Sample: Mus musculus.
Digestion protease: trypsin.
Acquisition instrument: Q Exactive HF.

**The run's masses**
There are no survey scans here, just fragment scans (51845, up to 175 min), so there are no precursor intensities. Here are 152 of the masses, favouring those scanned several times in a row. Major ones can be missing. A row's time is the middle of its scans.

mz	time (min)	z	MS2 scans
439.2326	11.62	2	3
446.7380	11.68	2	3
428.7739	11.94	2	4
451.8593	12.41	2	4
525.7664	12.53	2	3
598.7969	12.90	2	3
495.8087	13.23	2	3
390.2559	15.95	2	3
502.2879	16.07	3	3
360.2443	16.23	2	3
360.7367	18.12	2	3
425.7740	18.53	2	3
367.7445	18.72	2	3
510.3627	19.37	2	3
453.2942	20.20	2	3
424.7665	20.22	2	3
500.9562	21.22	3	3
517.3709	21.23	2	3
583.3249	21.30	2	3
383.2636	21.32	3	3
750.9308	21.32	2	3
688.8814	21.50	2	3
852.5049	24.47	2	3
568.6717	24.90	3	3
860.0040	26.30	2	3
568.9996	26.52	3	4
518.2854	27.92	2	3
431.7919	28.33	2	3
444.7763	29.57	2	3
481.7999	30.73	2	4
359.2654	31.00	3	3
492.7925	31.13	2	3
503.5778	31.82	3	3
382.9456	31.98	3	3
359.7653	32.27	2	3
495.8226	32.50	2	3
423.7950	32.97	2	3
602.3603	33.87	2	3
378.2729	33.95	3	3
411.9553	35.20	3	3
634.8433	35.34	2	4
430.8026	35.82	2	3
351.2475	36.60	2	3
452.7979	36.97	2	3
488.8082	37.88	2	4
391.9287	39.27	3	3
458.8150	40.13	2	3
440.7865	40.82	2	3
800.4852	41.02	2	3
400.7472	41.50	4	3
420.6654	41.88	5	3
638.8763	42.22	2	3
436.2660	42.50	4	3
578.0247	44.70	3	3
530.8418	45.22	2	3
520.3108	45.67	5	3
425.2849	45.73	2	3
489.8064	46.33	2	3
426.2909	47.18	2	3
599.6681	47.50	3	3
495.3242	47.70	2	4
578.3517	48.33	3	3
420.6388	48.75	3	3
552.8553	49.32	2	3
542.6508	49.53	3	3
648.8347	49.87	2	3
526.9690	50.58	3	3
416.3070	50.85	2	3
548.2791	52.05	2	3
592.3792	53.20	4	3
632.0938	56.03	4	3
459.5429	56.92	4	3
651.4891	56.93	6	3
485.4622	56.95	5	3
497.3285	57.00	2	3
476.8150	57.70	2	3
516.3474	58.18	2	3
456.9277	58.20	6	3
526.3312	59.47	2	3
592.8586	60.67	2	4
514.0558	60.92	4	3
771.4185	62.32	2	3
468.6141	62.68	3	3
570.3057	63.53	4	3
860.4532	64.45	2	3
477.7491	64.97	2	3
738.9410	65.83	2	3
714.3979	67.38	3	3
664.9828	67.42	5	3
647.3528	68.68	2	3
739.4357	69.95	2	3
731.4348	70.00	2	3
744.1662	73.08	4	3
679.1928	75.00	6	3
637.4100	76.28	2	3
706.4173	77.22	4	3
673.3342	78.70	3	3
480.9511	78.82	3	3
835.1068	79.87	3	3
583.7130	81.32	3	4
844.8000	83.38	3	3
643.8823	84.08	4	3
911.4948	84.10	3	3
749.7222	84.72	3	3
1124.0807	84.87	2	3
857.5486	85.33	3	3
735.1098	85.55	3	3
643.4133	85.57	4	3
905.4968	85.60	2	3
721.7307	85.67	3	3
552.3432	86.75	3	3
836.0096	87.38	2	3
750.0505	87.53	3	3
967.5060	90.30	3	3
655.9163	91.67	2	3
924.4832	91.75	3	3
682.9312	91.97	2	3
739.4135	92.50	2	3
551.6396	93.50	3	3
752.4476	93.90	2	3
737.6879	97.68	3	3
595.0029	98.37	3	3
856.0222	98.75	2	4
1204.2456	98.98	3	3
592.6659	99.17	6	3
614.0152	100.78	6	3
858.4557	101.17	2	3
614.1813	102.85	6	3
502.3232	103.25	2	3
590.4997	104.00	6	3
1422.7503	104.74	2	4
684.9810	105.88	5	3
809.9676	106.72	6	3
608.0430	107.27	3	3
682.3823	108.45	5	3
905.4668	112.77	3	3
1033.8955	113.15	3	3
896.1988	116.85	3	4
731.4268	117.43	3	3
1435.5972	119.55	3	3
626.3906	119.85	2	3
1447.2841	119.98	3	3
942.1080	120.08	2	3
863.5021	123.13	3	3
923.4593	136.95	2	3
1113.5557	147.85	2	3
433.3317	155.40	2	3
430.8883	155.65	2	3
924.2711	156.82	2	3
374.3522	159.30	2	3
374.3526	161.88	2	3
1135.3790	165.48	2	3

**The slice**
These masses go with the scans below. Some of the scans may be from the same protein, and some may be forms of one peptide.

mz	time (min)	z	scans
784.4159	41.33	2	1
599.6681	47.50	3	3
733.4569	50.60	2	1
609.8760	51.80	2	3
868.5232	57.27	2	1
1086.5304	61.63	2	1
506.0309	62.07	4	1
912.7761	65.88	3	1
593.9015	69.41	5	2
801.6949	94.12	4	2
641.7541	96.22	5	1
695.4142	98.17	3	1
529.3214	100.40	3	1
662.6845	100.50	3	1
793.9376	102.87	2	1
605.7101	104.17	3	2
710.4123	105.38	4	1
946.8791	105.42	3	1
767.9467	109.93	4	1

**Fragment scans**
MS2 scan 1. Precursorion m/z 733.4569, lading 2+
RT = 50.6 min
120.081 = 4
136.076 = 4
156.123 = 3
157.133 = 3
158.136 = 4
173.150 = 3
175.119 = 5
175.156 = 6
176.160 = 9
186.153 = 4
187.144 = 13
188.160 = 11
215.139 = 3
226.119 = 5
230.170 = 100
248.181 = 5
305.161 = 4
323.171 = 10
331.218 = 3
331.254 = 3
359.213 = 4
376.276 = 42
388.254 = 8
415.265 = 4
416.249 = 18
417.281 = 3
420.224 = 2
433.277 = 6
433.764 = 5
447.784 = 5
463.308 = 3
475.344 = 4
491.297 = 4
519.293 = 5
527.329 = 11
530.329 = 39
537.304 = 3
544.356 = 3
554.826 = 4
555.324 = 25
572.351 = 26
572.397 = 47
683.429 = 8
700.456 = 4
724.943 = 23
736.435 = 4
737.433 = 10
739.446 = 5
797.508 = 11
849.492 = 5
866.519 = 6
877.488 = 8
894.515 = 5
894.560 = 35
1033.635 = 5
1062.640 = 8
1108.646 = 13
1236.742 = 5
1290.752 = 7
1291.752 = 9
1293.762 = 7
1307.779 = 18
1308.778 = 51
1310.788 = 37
Fragment matches:
- 376.276: y1
- 475.344: y2
- 572.397: y3
- 700.456: y4
- 797.508: y5
- 894.560: y6
- 447.784: y6++
- 416.249: b1
- 572.351: b2
- 894.515: b5
- 683.429: y4-NH3
- 1033.635: y7-NH3
- 555.324: b2-NH3
- 877.488: b5-NH3
- 537.304: b7-NH3++
- 388.254: a1
- 544.356: a2
- 866.519: a5
- 724.943: prec-NH3++
- 323.171: int. PPQ
- 420.224: int. PPQP
- 519.293: int. PPQPV
- 230.170: cleaved tag
Top hit: (+229.16)-WRPPQPVK(+229.16), 99%

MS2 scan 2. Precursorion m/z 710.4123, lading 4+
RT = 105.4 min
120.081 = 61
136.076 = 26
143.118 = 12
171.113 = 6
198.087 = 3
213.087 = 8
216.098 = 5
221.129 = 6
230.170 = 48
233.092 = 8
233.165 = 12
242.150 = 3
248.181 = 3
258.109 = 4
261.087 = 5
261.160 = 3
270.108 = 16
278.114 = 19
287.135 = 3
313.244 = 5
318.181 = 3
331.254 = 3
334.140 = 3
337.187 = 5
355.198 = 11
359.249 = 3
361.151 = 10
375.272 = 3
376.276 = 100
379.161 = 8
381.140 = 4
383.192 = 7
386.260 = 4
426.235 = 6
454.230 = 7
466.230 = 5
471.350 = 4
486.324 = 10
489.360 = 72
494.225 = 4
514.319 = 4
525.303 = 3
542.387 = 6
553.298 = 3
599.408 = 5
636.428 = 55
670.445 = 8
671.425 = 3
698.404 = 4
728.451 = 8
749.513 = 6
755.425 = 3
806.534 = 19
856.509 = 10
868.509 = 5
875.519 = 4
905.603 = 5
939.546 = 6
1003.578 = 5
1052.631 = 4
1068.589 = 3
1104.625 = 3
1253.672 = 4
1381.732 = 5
Fragment matches:
- 376.276: y1
- 489.360: y2
- 636.428: y3
- 749.513: y4
- 806.534: y5
- 905.603: y6
- 278.114: b2
- 379.161: b3
- 1253.672: b9
- 1381.732: b10
- 359.249: y1-NH3
- 471.350: y2-H2O
- 261.087: b2-NH3
- 361.151: b3-H2O
- 143.118: int. GI-CO
- 171.113: int. GI
- 198.087: int. NT-H2O
- 213.087: int. PD
- 216.098: int. NT
- 233.165: int. IF-CO
- 242.150: int. GIA
- 258.109: int. GEA
- 261.160: int. IF
- 270.108: int. PDG
- 318.181: int. GIF
- 334.140: int. FGE
- 383.192: int. PDGI
- 454.230: int. PDGIA
- 486.324: int. K(+229.16)Q
- 542.387: int. ALK(+229.16)
- 553.298: int. PDGIAV
- 599.408: int. LK(+229.16)Q
- 670.445: int. ALK(+229.16)Q
- 671.425: int. EALK(+229.16)
- 698.404: int. K(+229.16)QPD
- 120.081: imm. F
- 136.076: imm. Y
- 230.170: cleaved tag
Top hit: YNTFGEALK(+229.16)QPDGIAVVGIFLK(+229.16), 90%

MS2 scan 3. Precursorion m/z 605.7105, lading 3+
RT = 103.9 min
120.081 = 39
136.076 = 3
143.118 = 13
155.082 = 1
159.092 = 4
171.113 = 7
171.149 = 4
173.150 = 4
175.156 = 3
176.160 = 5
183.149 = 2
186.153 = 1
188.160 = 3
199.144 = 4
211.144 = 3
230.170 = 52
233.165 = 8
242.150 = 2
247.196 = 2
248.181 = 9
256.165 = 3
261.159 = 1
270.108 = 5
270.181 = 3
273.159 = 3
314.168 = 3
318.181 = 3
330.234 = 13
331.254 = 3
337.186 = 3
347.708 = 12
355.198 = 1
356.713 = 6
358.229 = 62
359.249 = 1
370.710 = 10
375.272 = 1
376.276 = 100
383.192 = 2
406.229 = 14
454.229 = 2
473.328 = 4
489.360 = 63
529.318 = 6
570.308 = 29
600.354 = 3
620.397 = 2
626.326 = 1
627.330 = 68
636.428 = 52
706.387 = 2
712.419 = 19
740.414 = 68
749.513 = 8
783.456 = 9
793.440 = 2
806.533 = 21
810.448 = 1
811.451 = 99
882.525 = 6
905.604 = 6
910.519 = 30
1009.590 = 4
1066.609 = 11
Relative to scan 2, the neutral mass is about 1023.51 Da lighter. Shared peaks include scan 2's y1, y2, y3, y4, y5 and y6. Moved by the same mass: scan 2's b10 to 358.229 (b1 here).
Fragment matches:
- 376.276: y1
- 489.360: y2
- 636.428: y3
- 749.513: y4
- 806.533: y5
- 905.604: y6
- 358.229: b1
- 570.308: b3
- 627.330: b4
- 740.414: b5
- 811.451: b6
- 910.519: b7
- 1009.590: b8
- 1066.609: b9
- 359.249: y1-NH3
- 793.440: b6-H2O
- 330.234: a1
- 712.419: a5
- 783.456: a6
- 882.525: a7
- 143.118: int. GI-CO
- 171.113: int. GI
- 171.149: int. VV-CO
- 199.144: int. VV
- 233.165: int. IF-CO
- 242.150: int. GIA
- 256.165: int. VVG
- 261.159: int. IF
- 270.108: int. PDG
- 270.181: int. AVV
- 318.181: int. GIF
- 383.192: int. PDGI
- 454.229: int. PDGIA
- 120.081: imm. F
- 230.170: cleaved tag
Top hit: (+229.16)-QPDGIAVVGIFLK(+229.16), 99%

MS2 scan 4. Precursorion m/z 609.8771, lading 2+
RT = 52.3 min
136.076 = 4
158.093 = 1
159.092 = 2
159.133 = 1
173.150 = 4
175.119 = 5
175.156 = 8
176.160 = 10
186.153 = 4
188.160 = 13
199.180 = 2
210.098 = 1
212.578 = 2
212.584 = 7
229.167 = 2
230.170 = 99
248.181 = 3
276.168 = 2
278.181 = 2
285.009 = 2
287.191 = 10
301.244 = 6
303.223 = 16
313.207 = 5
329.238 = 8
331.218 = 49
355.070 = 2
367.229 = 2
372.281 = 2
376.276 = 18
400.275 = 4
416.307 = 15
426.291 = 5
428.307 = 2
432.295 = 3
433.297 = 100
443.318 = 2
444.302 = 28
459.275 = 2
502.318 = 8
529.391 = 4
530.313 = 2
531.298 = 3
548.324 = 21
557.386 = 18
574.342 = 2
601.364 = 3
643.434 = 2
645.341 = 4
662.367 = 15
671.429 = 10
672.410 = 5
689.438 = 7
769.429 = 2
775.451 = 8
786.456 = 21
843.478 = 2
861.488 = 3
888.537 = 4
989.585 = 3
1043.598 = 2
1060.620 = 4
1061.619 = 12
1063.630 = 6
Fragment matches:
- 376.276: y1
- 433.297: y2
- 548.324: y3
- 662.367: y4
- 775.451: y5
- 888.537: y6
- 331.218: b1
- 444.302: b2
- 557.386: b3
- 671.429: b4
- 786.456: b5
- 843.478: b6
- 530.313: y3-H2O
- 531.298: y3-NH3
- 645.341: y4-NH3
- 426.291: b2-H2O
- 769.429: b5-NH3
- 303.223: a1
- 416.307: a2
- 529.391: a3
- 643.434: a4
- 601.364: prec-NH3++
- 230.170: cleaved tag
Top hit: (+229.16)-TILNN(+0.98)GK(+229.16), 99%

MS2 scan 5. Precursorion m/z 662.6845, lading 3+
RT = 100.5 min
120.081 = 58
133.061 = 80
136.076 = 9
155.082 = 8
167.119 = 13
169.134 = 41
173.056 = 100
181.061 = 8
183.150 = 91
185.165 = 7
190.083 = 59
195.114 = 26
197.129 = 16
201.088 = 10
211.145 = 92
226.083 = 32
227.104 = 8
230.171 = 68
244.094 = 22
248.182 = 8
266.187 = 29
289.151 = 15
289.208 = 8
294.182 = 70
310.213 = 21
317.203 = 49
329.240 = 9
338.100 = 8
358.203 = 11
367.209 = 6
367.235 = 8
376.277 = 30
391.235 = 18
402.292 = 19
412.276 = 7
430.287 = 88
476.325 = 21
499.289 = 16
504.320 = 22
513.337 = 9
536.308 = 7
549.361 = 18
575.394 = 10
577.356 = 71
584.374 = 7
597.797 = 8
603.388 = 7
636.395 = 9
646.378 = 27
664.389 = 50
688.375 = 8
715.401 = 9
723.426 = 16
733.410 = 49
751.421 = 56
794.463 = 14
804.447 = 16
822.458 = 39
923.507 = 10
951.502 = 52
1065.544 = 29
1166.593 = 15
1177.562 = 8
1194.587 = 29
Fragment matches:
- 133.061: y1
- 190.083: y2
- 289.151: y3
- 499.289: y5
- 317.203: b1
- 430.287: b2
- 577.356: b3
- 664.389: b4
- 751.421: b5
- 822.458: b6
- 951.502: b7
- 1065.544: b8
- 1194.587: b9
- 173.056: y2-NH3
- 412.276: b2-H2O
- 646.378: b4-H2O
- 733.410: b5-H2O
- 804.447: b6-H2O
- 1177.562: b9-NH3
- 289.208: a1
- 402.292: a2
- 549.361: a3
- 636.395: a4
- 723.426: a5
- 794.463: a6
- 923.507: a7
- 1166.593: a9
- 167.119: int. PP-CO
- 169.134: int. PV-CO
- 183.150: int. PL-CO
- 195.114: int. PP
- 197.129: int. PV
- 201.088: int. AE
- 211.145: int. PL
- 226.083: int. EN-H2O
- 227.104: int. EP
- 244.094: int. EN
- 294.182: int. PPV
- 310.213: int. VPL
- 367.235: int. PLVG
- 391.235: int. PPVP
- 504.320: int. PPVPL
- 603.388: int. PPVPLV
- 120.081: imm. F
- 230.171: cleaved tag
Top hit: (+229.16)-SLFSSAENEPPVPLVGN, 99%

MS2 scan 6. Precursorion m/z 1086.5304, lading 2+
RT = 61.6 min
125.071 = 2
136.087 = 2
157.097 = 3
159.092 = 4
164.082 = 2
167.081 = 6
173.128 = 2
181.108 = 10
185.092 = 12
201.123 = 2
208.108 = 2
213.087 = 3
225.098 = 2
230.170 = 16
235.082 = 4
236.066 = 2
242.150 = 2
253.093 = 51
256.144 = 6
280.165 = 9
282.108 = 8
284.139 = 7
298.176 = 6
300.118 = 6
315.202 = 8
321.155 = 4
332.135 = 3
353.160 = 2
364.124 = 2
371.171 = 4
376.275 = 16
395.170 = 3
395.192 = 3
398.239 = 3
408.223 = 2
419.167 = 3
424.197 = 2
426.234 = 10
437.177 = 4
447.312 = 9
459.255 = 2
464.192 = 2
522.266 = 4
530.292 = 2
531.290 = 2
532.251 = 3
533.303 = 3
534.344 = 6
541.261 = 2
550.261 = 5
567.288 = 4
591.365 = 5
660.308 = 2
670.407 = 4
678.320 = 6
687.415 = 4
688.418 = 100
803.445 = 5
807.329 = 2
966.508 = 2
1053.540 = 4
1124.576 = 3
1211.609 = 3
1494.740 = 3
Fragment matches:
- 376.275: y1
- 447.312: y2
- 534.344: y3
- 591.365: y4
- 688.418: y5
- 803.445: y6
- 966.508: y7
- 1053.540: y8
- 1124.576: y9
- 1211.609: y10
- 1494.740: y12
- 253.093: b2
- 437.177: b4
- 550.261: b5
- 678.320: b6
- 670.407: y5-H2O
- 235.082: b2-H2O
- 332.135: b3-H2O
- 419.167: b4-H2O
- 532.251: b5-H2O
- 660.308: b6-H2O
- 225.098: a2
- 522.266: a5
- 157.097: int. PS-CO
- 167.081: int. PS-H2O
- 173.128: int. SL-CO
- 185.092: int. PS
- 201.123: int. SL
- 213.087: int. DP
- 242.150: int. LQ
- 256.144: int. PW-CO
- 280.165: int. PSL-H2O
- 282.108: int. DPS-H2O
- 284.139: int. PW
- 298.176: int. PSL
- 300.118: int. DPS
- 353.160: int. PWS-H2O
- 371.171: int. PWS
- 426.234: int. PSLQ
- 159.092: imm. W
- 230.170: cleaved tag
Top hit: HDPSLQPWSASYDPGSAK(+229.16), 99%

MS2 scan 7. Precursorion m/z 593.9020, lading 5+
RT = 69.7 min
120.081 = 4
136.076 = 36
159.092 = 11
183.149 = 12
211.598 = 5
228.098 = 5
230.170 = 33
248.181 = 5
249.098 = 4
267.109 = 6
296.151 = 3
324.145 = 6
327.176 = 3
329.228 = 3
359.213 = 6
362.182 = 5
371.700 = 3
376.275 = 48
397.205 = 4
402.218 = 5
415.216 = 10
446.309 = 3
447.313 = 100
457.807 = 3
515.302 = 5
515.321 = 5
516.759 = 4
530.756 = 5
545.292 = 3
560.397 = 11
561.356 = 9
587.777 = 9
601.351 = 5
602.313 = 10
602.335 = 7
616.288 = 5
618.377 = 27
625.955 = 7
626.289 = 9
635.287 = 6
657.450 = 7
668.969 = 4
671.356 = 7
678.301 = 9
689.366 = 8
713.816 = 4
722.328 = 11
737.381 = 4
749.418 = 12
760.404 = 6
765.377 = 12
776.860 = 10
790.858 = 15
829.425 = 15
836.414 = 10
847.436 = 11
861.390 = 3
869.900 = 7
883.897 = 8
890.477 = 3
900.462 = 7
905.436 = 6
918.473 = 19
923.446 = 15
Fragment matches:
- 376.275: y1
- 447.313: y2
- 560.397: y3
- 657.450: y4
- 329.228: y4++
- 359.213: b1
- 545.292: b2
- 602.313: b3
- 765.377: b4
- 836.414: b5
- 923.446: b6
- 530.756: b7++
- 587.777: b8++
- 616.288: b9++
- 722.328: b11++
- 790.858: b12++
- 883.897: b13++
- 635.287: b14+++
- 678.301: b15+++
- 905.436: b6-H2O
- 713.816: b11-NH3++
- 737.381: a4
- 249.098: int. HE-H2O
- 267.109: int. HE
- 296.151: int. HW-CO
- 324.145: int. HW
- 136.076: imm. Y
- 159.092: imm. W
- 230.170: cleaved tag
Top hit: (+229.16)-EWGYASHNGPDHWHELYPIAK(+229.16), 99%

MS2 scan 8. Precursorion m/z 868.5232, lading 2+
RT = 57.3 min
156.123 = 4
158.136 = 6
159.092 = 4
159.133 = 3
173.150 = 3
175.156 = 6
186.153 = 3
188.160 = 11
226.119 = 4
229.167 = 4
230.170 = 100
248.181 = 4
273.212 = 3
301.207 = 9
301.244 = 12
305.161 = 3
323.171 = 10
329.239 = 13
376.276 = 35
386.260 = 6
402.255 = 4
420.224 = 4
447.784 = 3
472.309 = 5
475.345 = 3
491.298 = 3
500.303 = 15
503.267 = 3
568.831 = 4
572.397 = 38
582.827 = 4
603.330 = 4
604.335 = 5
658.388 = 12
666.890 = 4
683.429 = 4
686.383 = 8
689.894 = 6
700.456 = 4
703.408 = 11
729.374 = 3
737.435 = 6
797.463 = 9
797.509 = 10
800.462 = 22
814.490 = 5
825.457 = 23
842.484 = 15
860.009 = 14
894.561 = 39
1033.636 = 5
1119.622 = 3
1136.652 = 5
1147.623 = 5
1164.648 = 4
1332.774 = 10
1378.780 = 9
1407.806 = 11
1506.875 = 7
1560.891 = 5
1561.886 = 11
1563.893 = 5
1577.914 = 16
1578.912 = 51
Relative to scan 1, the neutral mass is about 270.13 Da heavier. Shared peaks include that scan's y1, y2, y3, y4, y5, y6 and y6++. Moved by the same mass: scan 1's b1 to 686.383 (b4 here), b2 to 842.484 (b5 here), b5 to 1164.648 (b8 here).
Fragment matches:
- 376.276: y1
- 475.345: y2
- 572.397: y3
- 700.456: y4
- 797.509: y5
- 894.561: y6
- 447.784: y6++
- 1407.806: y10
- 329.239: b1
- 386.260: b2
- 500.303: b3
- 686.383: b4
- 842.484: b5
- 1164.648: b8
- 582.827: b8++
- 683.429: y4-NH3
- 1033.636: y7-NH3
- 825.457: b5-NH3
- 1147.623: b8-NH3
- 301.244: a1
- 472.309: a3
- 658.388: a4
- 814.490: a5
- 1136.652: a8
- 860.009: prec-NH3++
- 226.119: int. PQ
- 323.171: int. PPQ
- 420.224: int. PPQP
- 159.092: imm. W
- 230.170: cleaved tag
Top hit: (+229.16)-VGNWRPPQPVK(+229.16), 99%

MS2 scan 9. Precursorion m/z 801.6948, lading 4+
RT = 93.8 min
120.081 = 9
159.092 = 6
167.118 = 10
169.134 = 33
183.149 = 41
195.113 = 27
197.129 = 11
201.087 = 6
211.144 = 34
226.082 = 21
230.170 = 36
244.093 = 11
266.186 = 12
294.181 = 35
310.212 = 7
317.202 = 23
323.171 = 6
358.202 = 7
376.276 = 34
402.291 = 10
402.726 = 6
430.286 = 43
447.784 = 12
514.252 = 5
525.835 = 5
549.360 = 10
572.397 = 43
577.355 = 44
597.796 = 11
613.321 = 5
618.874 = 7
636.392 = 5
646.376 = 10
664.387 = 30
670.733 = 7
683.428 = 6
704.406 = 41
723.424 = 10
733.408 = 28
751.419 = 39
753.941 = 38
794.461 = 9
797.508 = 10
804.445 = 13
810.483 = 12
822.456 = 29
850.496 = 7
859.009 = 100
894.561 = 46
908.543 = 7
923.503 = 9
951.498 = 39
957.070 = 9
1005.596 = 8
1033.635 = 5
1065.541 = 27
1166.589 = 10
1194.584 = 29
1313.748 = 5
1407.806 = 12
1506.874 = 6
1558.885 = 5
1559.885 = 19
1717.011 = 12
Against scan 5, the neutral mass is about 1217.72 Da heavier. Recurring here: that scan's b2, b3, b4, b5, b6, b7, b8 and b9. Shifted by that mass: scan 5's y2 to 1407.806 (y10 here), y3 to 1506.874 (y11 here), y5 to 1717.011 (y13 here).
Fragment matches:
- 376.276: y1
- 572.397: y3
- 797.508: y5
- 894.561: y6
- 447.784: y6++
- 525.835: y7++
- 618.874: y8++
- 1407.806: y10
- 704.406: y10++
- 1506.874: y11
- 753.941: y11++
- 810.483: y12++
- 1717.011: y13
- 859.009: y13++
- 908.543: y14++
- 957.070: y15++
- 1005.596: y16++
- 670.733: y16+++
- 317.202: b1
- 430.286: b2
- 577.355: b3
- 664.387: b4
- 751.419: b5
- 822.456: b6
- 951.498: b7
- 1065.541: b8
- 1194.584: b9
- 683.428: y4-NH3
- 1033.635: y7-NH3
- 850.496: y13-NH3++
- 646.376: b4-H2O
- 733.408: b5-H2O
- 804.445: b6-H2O
- 402.291: a2
- 549.360: a3
- 636.392: a4
- 723.424: a5
- 794.461: a6
- 923.503: a7
- 1166.589: a9
- 167.118: int. PP-CO
- 169.134: int. PV-CO
- 183.149: int. PL-CO
- 195.113: int. PP
- 197.129: int. PV
- 201.087: int. AE
- 211.144: int. PL
- 226.082: int. EN-H2O
- 244.093: int. EN
- 294.181: int. PPV
- 310.212: int. VPL
- 323.171: int. PPQ
- 514.252: int. GNWR
- 120.081: imm. F
- 159.092: imm. W
- 230.170: cleaved tag
Top hit: (+229.16)-SLFSSAENEPPVPLVGNWRPPQPVK(+229.16), 99%

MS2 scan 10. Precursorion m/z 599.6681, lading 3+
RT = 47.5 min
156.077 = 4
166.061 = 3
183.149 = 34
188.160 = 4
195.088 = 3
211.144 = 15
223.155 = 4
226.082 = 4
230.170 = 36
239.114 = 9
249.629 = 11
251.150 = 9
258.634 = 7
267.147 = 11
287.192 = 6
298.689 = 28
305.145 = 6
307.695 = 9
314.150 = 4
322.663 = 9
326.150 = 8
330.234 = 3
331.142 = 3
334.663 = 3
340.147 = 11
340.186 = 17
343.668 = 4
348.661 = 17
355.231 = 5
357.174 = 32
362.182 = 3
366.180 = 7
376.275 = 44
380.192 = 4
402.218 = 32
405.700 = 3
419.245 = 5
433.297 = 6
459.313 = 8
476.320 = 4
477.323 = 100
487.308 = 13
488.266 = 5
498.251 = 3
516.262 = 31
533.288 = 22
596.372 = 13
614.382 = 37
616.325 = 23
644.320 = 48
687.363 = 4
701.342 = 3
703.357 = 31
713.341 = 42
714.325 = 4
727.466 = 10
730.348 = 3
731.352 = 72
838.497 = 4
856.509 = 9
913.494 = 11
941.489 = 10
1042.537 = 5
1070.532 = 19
Fragment matches:
- 376.275: y1
- 477.323: y2
- 614.382: y3
- 307.695: y3++
- 727.466: y4
- 856.509: y5
- 287.192: b1
- 402.218: b2
- 516.262: b3
- 644.320: b4
- 731.352: b5
- 941.489: b7
- 1070.532: b8
- 459.313: y2-H2O
- 596.372: y3-H2O
- 298.689: y3-H2O++
- 355.231: y4-H2O++
- 838.497: y5-H2O
- 498.251: b3-H2O
- 713.341: b5-H2O
- 714.325: b5-NH3
- 488.266: a3
- 616.325: a4
- 703.357: a5
- 913.494: a7
- 1042.537: a8
- 183.149: int. PI-CO
- 211.144: int. PI
- 223.155: int. LH-CO
- 239.114: int. HT
- 251.150: int. LH
- 340.186: int. PIE
- 362.182: int. ELH-H2O
- 380.192: int. ELH
- 230.170: cleaved tag
Top hit: (+229.16)-GDNQSPIELHTK(+229.16), 99%

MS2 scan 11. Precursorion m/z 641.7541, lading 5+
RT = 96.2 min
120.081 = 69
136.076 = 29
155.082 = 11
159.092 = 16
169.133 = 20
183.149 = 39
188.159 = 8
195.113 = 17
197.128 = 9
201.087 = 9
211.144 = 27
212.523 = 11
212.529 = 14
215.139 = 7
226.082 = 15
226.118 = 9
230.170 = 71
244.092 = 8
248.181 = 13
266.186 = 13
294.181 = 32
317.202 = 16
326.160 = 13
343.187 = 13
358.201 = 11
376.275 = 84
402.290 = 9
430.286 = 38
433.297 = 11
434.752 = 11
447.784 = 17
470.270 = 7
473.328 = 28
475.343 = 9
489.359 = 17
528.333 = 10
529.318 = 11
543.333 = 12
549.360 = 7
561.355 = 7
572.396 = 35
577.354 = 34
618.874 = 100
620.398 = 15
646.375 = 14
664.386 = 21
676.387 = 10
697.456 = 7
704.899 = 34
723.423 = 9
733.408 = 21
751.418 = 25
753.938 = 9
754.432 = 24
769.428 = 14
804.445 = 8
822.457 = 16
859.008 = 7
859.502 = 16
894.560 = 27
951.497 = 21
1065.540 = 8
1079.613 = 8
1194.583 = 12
Relative to scan 9, the neutral mass is about 0.98 Da heavier. The peaks in common include scan 9's b7, b8, b9, y1, y3, y6, y6++ and y8++. Shifted by that mass, divided by the ion's charge: that scan's y10++ to 704.899, y11++ to 754.432, y13++ to 859.502.
Fragment matches:
- 376.275: y1
- 475.343: y2
- 572.396: y3
- 894.560: y6
- 447.784: y6++
- 618.874: y8++
- 676.387: y9++
- 704.899: y10++
- 470.270: y10+++
- 754.432: y11++
- 859.502: y13++
- 317.202: b1
- 430.286: b2
- 577.354: b3
- 664.386: b4
- 751.418: b5
- 822.457: b6
- 951.497: b7
- 1065.540: b8
- 1194.583: b9
- 646.375: b4-H2O
- 733.408: b5-H2O
- 804.445: b6-H2O
- 402.290: a2
- 549.360: a3
- 723.423: a5
- 169.133: int. PV-CO
- 183.149: int. PL-CO
- 195.113: int. PP
- 197.128: int. PV
- 201.087: int. AE
- 211.144: int. PL
- 226.082: int. EN-H2O
- 226.118: int. PQ
- 244.092: int. EN
- 294.181: int. PPV
- 343.187: int. WR
- 120.081: imm. F
- 159.092: imm. W
- 230.170: cleaved tag
Top hit: (+229.16)-SLFSSAENEPPVPLVGN(+0.98)WRPPQPVK(+229.16), 99%

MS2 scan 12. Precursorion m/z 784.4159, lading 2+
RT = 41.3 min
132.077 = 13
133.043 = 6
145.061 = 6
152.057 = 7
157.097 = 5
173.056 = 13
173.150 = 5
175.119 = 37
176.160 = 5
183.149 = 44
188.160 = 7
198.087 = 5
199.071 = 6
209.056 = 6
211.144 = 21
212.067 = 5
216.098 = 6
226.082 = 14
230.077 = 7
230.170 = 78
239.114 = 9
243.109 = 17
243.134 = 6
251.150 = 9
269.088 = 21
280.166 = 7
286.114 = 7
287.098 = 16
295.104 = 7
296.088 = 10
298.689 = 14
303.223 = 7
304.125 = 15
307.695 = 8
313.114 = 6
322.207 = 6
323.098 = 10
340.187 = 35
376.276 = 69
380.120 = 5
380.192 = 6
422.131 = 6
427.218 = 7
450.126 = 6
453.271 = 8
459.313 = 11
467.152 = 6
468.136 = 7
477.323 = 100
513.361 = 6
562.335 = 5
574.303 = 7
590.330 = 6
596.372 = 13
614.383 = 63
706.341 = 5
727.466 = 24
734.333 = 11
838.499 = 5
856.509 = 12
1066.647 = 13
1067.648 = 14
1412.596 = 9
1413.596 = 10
Against scan 10, the neutral mass is about 229.17 Da lighter. The peaks in common include scan 10's y1, y2, y3, y4 and y5. Moved by the same mass: that scan's b2 to 173.056, b3 to 287.098.
Fragment matches:
- 376.276: y1
- 477.323: y2
- 614.383: y3
- 727.466: y4
- 856.509: y5
- 1066.647: y7
- 173.056: b2
- 287.098: b3
- 459.313: y2-H2O
- 596.372: y3-H2O
- 838.499: y5-H2O
- 269.088: b3-H2O
- 145.061: a2
- 340.187: int. PIE
- 380.192: int. ELH
- 427.218: int. SPIE
- 453.271: int. PIEL
- 590.330: int. PIELH
- 230.170: cleaved tag
- 1067.648: y7 isotope
Top hit: GDNQSPIELHTK(+229.16), 99%

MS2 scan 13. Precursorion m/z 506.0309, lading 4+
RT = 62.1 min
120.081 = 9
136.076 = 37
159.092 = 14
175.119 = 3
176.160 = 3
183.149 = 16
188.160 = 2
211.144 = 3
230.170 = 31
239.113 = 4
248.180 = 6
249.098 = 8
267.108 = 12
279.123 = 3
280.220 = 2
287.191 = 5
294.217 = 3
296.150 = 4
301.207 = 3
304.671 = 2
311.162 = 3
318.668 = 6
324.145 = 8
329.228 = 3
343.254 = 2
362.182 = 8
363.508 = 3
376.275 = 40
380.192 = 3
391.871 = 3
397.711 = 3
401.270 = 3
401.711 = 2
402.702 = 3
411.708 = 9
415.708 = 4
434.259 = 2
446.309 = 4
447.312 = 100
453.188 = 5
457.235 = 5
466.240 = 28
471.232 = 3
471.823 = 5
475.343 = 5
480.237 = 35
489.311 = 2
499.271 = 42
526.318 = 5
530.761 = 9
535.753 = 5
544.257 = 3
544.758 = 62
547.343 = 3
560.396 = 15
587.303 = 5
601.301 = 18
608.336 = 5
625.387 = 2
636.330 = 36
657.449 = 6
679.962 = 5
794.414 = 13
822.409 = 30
Compared with scan 7, this peptide measures about 944.38 Da lighter. Shared peaks include that scan's y1, y2, y3, y4 and y4++. Shifted by that mass, divided by the ion's charge: that scan's b12++ to 318.668 (b4++ here), b13++ to 411.708 (b5++ here), b15+++ to 363.508 (b7+++ here).
Fragment matches:
- 376.275: y1
- 447.312: y2
- 560.396: y3
- 657.449: y4
- 329.228: y4++
- 287.191: b1
- 499.271: b3
- 636.330: b4
- 318.668: b4++
- 822.409: b5
- 411.708: b5++
- 480.237: b6++
- 544.758: b7++
- 363.508: b7+++
- 601.301: b8++
- 402.702: b5-H2O++
- 471.232: b6-H2O++
- 535.753: b7-H2O++
- 608.336: a4
- 794.414: a5
- 183.149: int. PI-CO
- 211.144: int. PI
- 239.113: int. HE-CO
- 249.098: int. HE-H2O
- 267.108: int. HE
- 296.150: int. HW-CO
- 324.145: int. HW
- 362.182: int. HEL-H2O
- 380.192: int. HEL
- 453.188: int. WHE
- 136.076: imm. Y
- 159.092: imm. W
- 230.170: cleaved tag
Top hit: (+229.16)-GPDHWHELYPIAK(+229.16), 99%

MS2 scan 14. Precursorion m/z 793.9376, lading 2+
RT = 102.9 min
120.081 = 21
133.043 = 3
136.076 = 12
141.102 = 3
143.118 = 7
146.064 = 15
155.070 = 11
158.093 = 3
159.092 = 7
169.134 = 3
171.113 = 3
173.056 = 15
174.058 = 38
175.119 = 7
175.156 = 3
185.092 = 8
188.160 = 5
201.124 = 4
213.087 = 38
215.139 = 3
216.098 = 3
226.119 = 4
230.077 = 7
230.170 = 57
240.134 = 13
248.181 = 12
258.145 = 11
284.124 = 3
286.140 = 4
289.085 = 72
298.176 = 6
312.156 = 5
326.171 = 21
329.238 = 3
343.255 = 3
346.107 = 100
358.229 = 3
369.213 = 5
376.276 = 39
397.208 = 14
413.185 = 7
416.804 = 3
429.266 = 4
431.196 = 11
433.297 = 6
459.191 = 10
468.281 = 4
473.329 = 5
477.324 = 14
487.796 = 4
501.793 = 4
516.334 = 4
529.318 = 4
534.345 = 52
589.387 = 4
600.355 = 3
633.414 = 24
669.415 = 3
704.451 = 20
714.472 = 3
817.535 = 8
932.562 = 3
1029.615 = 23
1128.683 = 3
Fragment matches:
- 376.276: y1
- 477.324: y2
- 534.345: y3
- 633.414: y4
- 704.451: y5
- 817.535: y6
- 932.562: y7
- 1029.615: y8
- 1128.683: y9
- 174.058: b1
- 289.085: b2
- 346.107: b3
- 459.191: b4
- 516.334: y3-H2O
- 146.064: a1
- 431.196: a4
- 143.118: int. GI-CO
- 171.113: int. GI
- 173.056: int. DG
- 185.092: int. PD-CO
- 213.087: int. PD
- 240.134: int. VGT-H2O
- 258.145: int. VGT
- 286.140: int. DGI
- 312.156: int. VPD
- 326.171: int. PDI
- 397.208: int. PDIA
- 230.170: cleaved tag
Top hit: (+42.01)-MDGIVPDIAVGTK(+229.16), 99%

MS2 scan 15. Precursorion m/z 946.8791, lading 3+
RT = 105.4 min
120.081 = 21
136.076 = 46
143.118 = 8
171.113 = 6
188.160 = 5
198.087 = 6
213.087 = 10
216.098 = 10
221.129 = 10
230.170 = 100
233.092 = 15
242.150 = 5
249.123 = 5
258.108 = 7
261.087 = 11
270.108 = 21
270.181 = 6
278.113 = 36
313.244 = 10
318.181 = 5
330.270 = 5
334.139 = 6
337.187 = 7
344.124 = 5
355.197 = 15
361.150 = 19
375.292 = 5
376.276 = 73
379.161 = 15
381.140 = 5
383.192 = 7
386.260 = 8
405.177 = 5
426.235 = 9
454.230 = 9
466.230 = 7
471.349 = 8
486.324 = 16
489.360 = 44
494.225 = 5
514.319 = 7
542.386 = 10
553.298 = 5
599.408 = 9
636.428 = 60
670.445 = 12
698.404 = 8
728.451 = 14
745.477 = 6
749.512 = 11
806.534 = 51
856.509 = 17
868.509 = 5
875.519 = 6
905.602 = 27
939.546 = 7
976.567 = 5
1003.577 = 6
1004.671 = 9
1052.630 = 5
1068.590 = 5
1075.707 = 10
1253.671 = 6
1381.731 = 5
Same neutral mass as scan 2, in a different charge state and at about the same time. Shared peaks include scan 2's b9, b10, y1, y2, y3, y4, y5 and y6.
Fragment matches:
- 376.276: y1
- 489.360: y2
- 636.428: y3
- 749.512: y4
- 806.534: y5
- 905.602: y6
- 1004.671: y7
- 1075.707: y8
- 278.113: b2
- 379.161: b3
- 1253.671: b9
- 1381.731: b10
- 471.349: y2-H2O
- 261.087: b2-NH3
- 361.150: b3-H2O
- 143.118: int. GI-CO
- 171.113: int. GI
- 198.087: int. NT-H2O
- 213.087: int. PD
- 216.098: int. NT
- 221.129: int. TF-CO
- 242.150: int. GIA
- 249.123: int. TF
- 258.108: int. GEA
- 270.108: int. PDG
- 270.181: int. AVV
- 318.181: int. GIF
- 334.139: int. FGE
- 383.192: int. PDGI
- 405.177: int. FGEA
- 454.230: int. PDGIA
- 486.324: int. K(+229.16)Q
- 542.386: int. ALK(+229.16)
- 553.298: int. PDGIAV
- 599.408: int. LK(+229.16)Q
- 670.445: int. ALK(+229.16)Q
- 698.404: int. K(+229.16)QPD
- 120.081: imm. F
- 136.076: imm. Y
- 230.170: cleaved tag
Top hit: YNTFGEALK(+229.16)QPDGIAVVGIFLK(+229.16), 99%

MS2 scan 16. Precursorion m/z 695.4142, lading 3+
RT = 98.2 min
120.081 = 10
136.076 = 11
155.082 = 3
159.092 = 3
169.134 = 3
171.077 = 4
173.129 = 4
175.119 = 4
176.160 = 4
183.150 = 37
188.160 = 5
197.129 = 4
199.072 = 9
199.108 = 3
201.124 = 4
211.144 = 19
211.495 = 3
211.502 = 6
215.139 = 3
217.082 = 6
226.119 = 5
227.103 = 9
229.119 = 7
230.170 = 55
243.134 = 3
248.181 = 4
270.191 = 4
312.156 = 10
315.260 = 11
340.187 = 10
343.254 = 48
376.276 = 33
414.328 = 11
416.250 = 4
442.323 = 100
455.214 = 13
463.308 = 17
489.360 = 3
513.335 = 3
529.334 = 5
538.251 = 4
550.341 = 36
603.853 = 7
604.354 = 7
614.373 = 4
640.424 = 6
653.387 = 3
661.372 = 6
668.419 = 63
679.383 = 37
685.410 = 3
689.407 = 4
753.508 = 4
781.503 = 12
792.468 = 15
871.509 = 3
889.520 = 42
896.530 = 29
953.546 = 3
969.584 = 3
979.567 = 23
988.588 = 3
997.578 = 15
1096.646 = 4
Fragment matches:
- 376.276: y1
- 463.308: y2
- 550.341: y3
- 679.383: y4
- 792.468: y5
- 889.520: y6
- 988.588: y7
- 343.254: b1
- 442.323: b2
- 668.419: b4
- 781.503: b5
- 896.530: b6
- 997.578: b7
- 1096.646: b8
- 661.372: y4-H2O
- 979.567: b7-H2O
- 315.260: a1
- 414.328: a2
- 640.424: a4
- 753.508: a5
- 969.584: a7
- 689.407: prec-H2O+++
- 169.134: int. VP-CO
- 173.129: int. TV-CO
- 183.150: int. PL-CO
- 197.129: int. VP
- 199.072: int. DT-H2O
- 199.108: int. PE-CO
- 201.124: int. TV
- 211.144: int. PL
- 215.139: int. EL-CO
- 217.082: int. DT
- 227.103: int. PE
- 229.119: int. LD
- 243.134: int. EL
- 340.187: int. PEL
- 455.214: int. PELD
- 230.170: cleaved tag
Top hit: (+229.16)-LVPELDTVVPLESSK(+229.16), 99%

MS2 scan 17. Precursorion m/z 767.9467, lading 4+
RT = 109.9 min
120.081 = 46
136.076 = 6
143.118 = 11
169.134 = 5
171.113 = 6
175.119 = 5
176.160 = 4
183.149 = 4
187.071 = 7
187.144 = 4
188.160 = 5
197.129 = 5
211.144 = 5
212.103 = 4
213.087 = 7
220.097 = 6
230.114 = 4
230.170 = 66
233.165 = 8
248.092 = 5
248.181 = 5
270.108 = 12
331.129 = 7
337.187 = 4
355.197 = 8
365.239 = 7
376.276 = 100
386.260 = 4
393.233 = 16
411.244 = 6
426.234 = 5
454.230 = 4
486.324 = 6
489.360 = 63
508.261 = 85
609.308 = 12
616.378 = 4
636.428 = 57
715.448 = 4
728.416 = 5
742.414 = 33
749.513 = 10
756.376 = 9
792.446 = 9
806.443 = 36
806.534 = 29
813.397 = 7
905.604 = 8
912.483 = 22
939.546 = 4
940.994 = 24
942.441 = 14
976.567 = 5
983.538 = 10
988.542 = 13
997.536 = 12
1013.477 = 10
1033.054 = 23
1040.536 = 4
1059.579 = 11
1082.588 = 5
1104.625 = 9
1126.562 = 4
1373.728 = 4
Against scan 2, this peptide measures about 230.14 Da heavier. Recurring here: scan 2's y1, y2, y3, y4, y5 and y6. Moved by the same mass: scan 2's b2 to 508.261, b3 to 609.308.
Fragment matches:
- 376.276: y1
- 489.360: y2
- 636.428: y3
- 749.513: y4
- 806.534: y5
- 905.604: y6
- 393.233: b1
- 508.261: b2
- 609.308: b3
- 756.376: b4
- 813.397: b5
- 942.441: b6
- 1013.477: b7
- 1126.562: b8
- 742.414: b9++
- 806.443: b10++
- 912.483: b12++
- 940.994: b13++
- 997.536: b14++
- 1033.054: b15++
- 1082.588: b16++
- 365.239: a1
- 143.118: int. GI-CO
- 171.113: int. GI
- 187.071: int. GE
- 213.087: int. PD
- 270.108: int. PDG
- 454.230: int. PDGIA
- 486.324: int. K(+229.16)Q
- 120.081: imm. F
- 136.076: imm. Y
- 230.170: cleaved tag
Top hit: (+229.16)-YN(+0.98)TFGEALK(+229.16)QPDGIAVVGIFLK(+229.16), 99%

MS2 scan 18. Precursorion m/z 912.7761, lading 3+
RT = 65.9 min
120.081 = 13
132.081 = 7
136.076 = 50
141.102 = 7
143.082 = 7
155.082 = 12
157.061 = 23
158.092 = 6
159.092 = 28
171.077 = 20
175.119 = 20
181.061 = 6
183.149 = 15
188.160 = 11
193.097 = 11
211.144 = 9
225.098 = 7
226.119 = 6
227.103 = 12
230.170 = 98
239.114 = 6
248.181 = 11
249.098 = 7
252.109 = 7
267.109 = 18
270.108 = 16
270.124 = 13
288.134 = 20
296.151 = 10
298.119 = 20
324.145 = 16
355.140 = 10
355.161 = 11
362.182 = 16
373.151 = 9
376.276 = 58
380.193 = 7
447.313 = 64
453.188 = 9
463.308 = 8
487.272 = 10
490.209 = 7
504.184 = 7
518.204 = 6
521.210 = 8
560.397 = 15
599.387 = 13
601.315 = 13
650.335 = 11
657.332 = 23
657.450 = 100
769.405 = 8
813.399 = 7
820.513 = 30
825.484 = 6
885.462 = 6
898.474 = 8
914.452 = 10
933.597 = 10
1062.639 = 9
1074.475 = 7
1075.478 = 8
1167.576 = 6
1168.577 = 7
Relative to scan 7, this peptide measures about 229.17 Da lighter. Recurring here: scan 7's y1, y2, y3 and y4. Moved by the same mass: scan 7's b3 to 373.151.
Fragment matches:
- 376.276: y1
- 447.313: y2
- 560.397: y3
- 657.450: y4
- 820.513: y5
- 933.597: y6
- 1062.639: y7
- 373.151: b3
- 298.119: b2-H2O
- 355.140: b3-H2O
- 518.204: b4-H2O
- 288.134: a2
- 155.082: int. GP
- 183.149: int. PI-CO
- 211.144: int. PI
- 225.098: int. SH
- 239.114: int. HE-CO
- 249.098: int. HE-H2O
- 252.109: int. HN
- 267.109: int. HE
- 270.108: int. GPD
- 296.151: int. HW-CO
- 324.145: int. HW
- 362.182: int. HEL-H2O
- 380.193: int. HEL
- 453.188: int. WHE
- 136.076: imm. Y
- 159.092: imm. W
- 230.170: cleaved tag
Top hit: EWGYASHNGPDHWHELYPIAK(+229.16), 90%

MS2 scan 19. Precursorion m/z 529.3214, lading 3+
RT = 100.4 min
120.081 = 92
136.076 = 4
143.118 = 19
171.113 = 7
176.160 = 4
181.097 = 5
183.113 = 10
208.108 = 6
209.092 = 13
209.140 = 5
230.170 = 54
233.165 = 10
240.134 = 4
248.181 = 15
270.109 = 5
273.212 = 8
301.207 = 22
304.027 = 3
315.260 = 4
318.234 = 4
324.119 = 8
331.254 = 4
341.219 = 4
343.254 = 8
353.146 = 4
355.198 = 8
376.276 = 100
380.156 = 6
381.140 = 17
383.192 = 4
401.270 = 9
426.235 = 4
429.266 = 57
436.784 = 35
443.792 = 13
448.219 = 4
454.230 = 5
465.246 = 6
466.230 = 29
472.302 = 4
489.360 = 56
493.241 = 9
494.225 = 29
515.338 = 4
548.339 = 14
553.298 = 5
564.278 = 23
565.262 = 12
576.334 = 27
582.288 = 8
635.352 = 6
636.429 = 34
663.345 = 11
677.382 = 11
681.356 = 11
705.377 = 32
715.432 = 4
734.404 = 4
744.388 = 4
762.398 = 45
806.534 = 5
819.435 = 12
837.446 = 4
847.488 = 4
Relative to scan 3, this peptide measures about 229.17 Da lighter. The peaks in common include scan 3's y1, y2, y3 and y5. Moved by the same mass: scan 3's b6 to 582.288, b7 to 681.356, b9 to 837.446.
Fragment matches:
- 376.276: y1
- 489.360: y2
- 636.429: y3
- 806.534: y5
- 582.288: b6
- 681.356: b7
- 837.446: b9
- 208.108: b2-H2O
- 209.092: b2-NH3
- 324.119: b3-NH3
- 380.156: b4-H2O
- 381.140: b4-NH3
- 493.241: b5-H2O
- 494.225: b5-NH3
- 564.278: b6-H2O
- 565.262: b6-NH3
- 663.345: b7-H2O
- 819.435: b9-H2O
- 143.118: int. GI-CO
- 171.113: int. GI
- 270.109: int. PDG
- 341.219: int. GIAV
- 383.192: int. PDGI
- 454.230: int. PDGIA
- 553.298: int. PDGIAV
- 120.081: imm. F
- 230.170: cleaved tag
Top hit: QPDGIAVVGIFLK(+229.16), 99%

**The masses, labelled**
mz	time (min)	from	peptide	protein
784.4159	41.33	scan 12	GDNQSPIELHTK(+229.16)	Ca3
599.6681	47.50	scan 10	(+229.16)-GDNQSPIELHTK(+229.16)	Ca3
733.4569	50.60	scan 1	(+229.16)-WRPPQPVK(+229.16)	Ca3
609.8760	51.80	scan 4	(+229.16)-TILNN(+0.98)GK(+229.16)	Ca3
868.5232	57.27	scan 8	(+229.16)-VGNWRPPQPVK(+229.16)	Ca3
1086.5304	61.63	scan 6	HDPSLQPWSASYDPGSAK(+229.16)	Ca3
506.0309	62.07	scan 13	(+229.16)-GPDHWHELYPIAK(+229.16)	Ca3
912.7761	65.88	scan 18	EWGYASHNGPDHWHELYPIAK(+229.16)	Ca3
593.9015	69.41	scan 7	(+229.16)-EWGYASHNGPDHWHELYPIAK(+229.16)	Ca3
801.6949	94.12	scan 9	(+229.16)-SLFSSAENEPPVPLVGNWRPPQPVK(+229.16)	Ca3
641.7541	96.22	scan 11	(+229.16)-SLFSSAENEPPVPLVGN(+0.98)WRPPQPVK(+229.16)	Ca3
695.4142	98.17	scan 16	(+229.16)-LVPELDTVVPLESSK(+229.16)	Pccb
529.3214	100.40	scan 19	QPDGIAVVGIFLK(+229.16)	Ca3
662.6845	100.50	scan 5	(+229.16)-SLFSSAENEPPVPLVGN	Ca3
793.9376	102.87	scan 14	(+42.01)-MDGIVPDIAVGTK(+229.16)	Ptbp1
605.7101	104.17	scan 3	(+229.16)-QPDGIAVVGIFLK(+229.16)	Ca3
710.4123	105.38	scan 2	YNTFGEALK(+229.16)QPDGIAVVGIFLK(+229.16)	Ca3
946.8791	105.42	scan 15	YNTFGEALK(+229.16)QPDGIAVVGIFLK(+229.16)	Ca3
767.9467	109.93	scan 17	(+229.16)-YN(+0.98)TFGEALK(+229.16)QPDGIAVVGIFLK(+229.16)	Ca3

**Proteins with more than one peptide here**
- Scans 1, 2, 3, 4, 5, 6, 7, 8, 9, 10, 11, 12, 13, 15, 17, 18 and 19: 11 peptides of Carbonic anhydrase 3 (Ca3, P16015). These scans cover residues 4-36, 40-64, 127-148 and 227-251 of its 260 residues.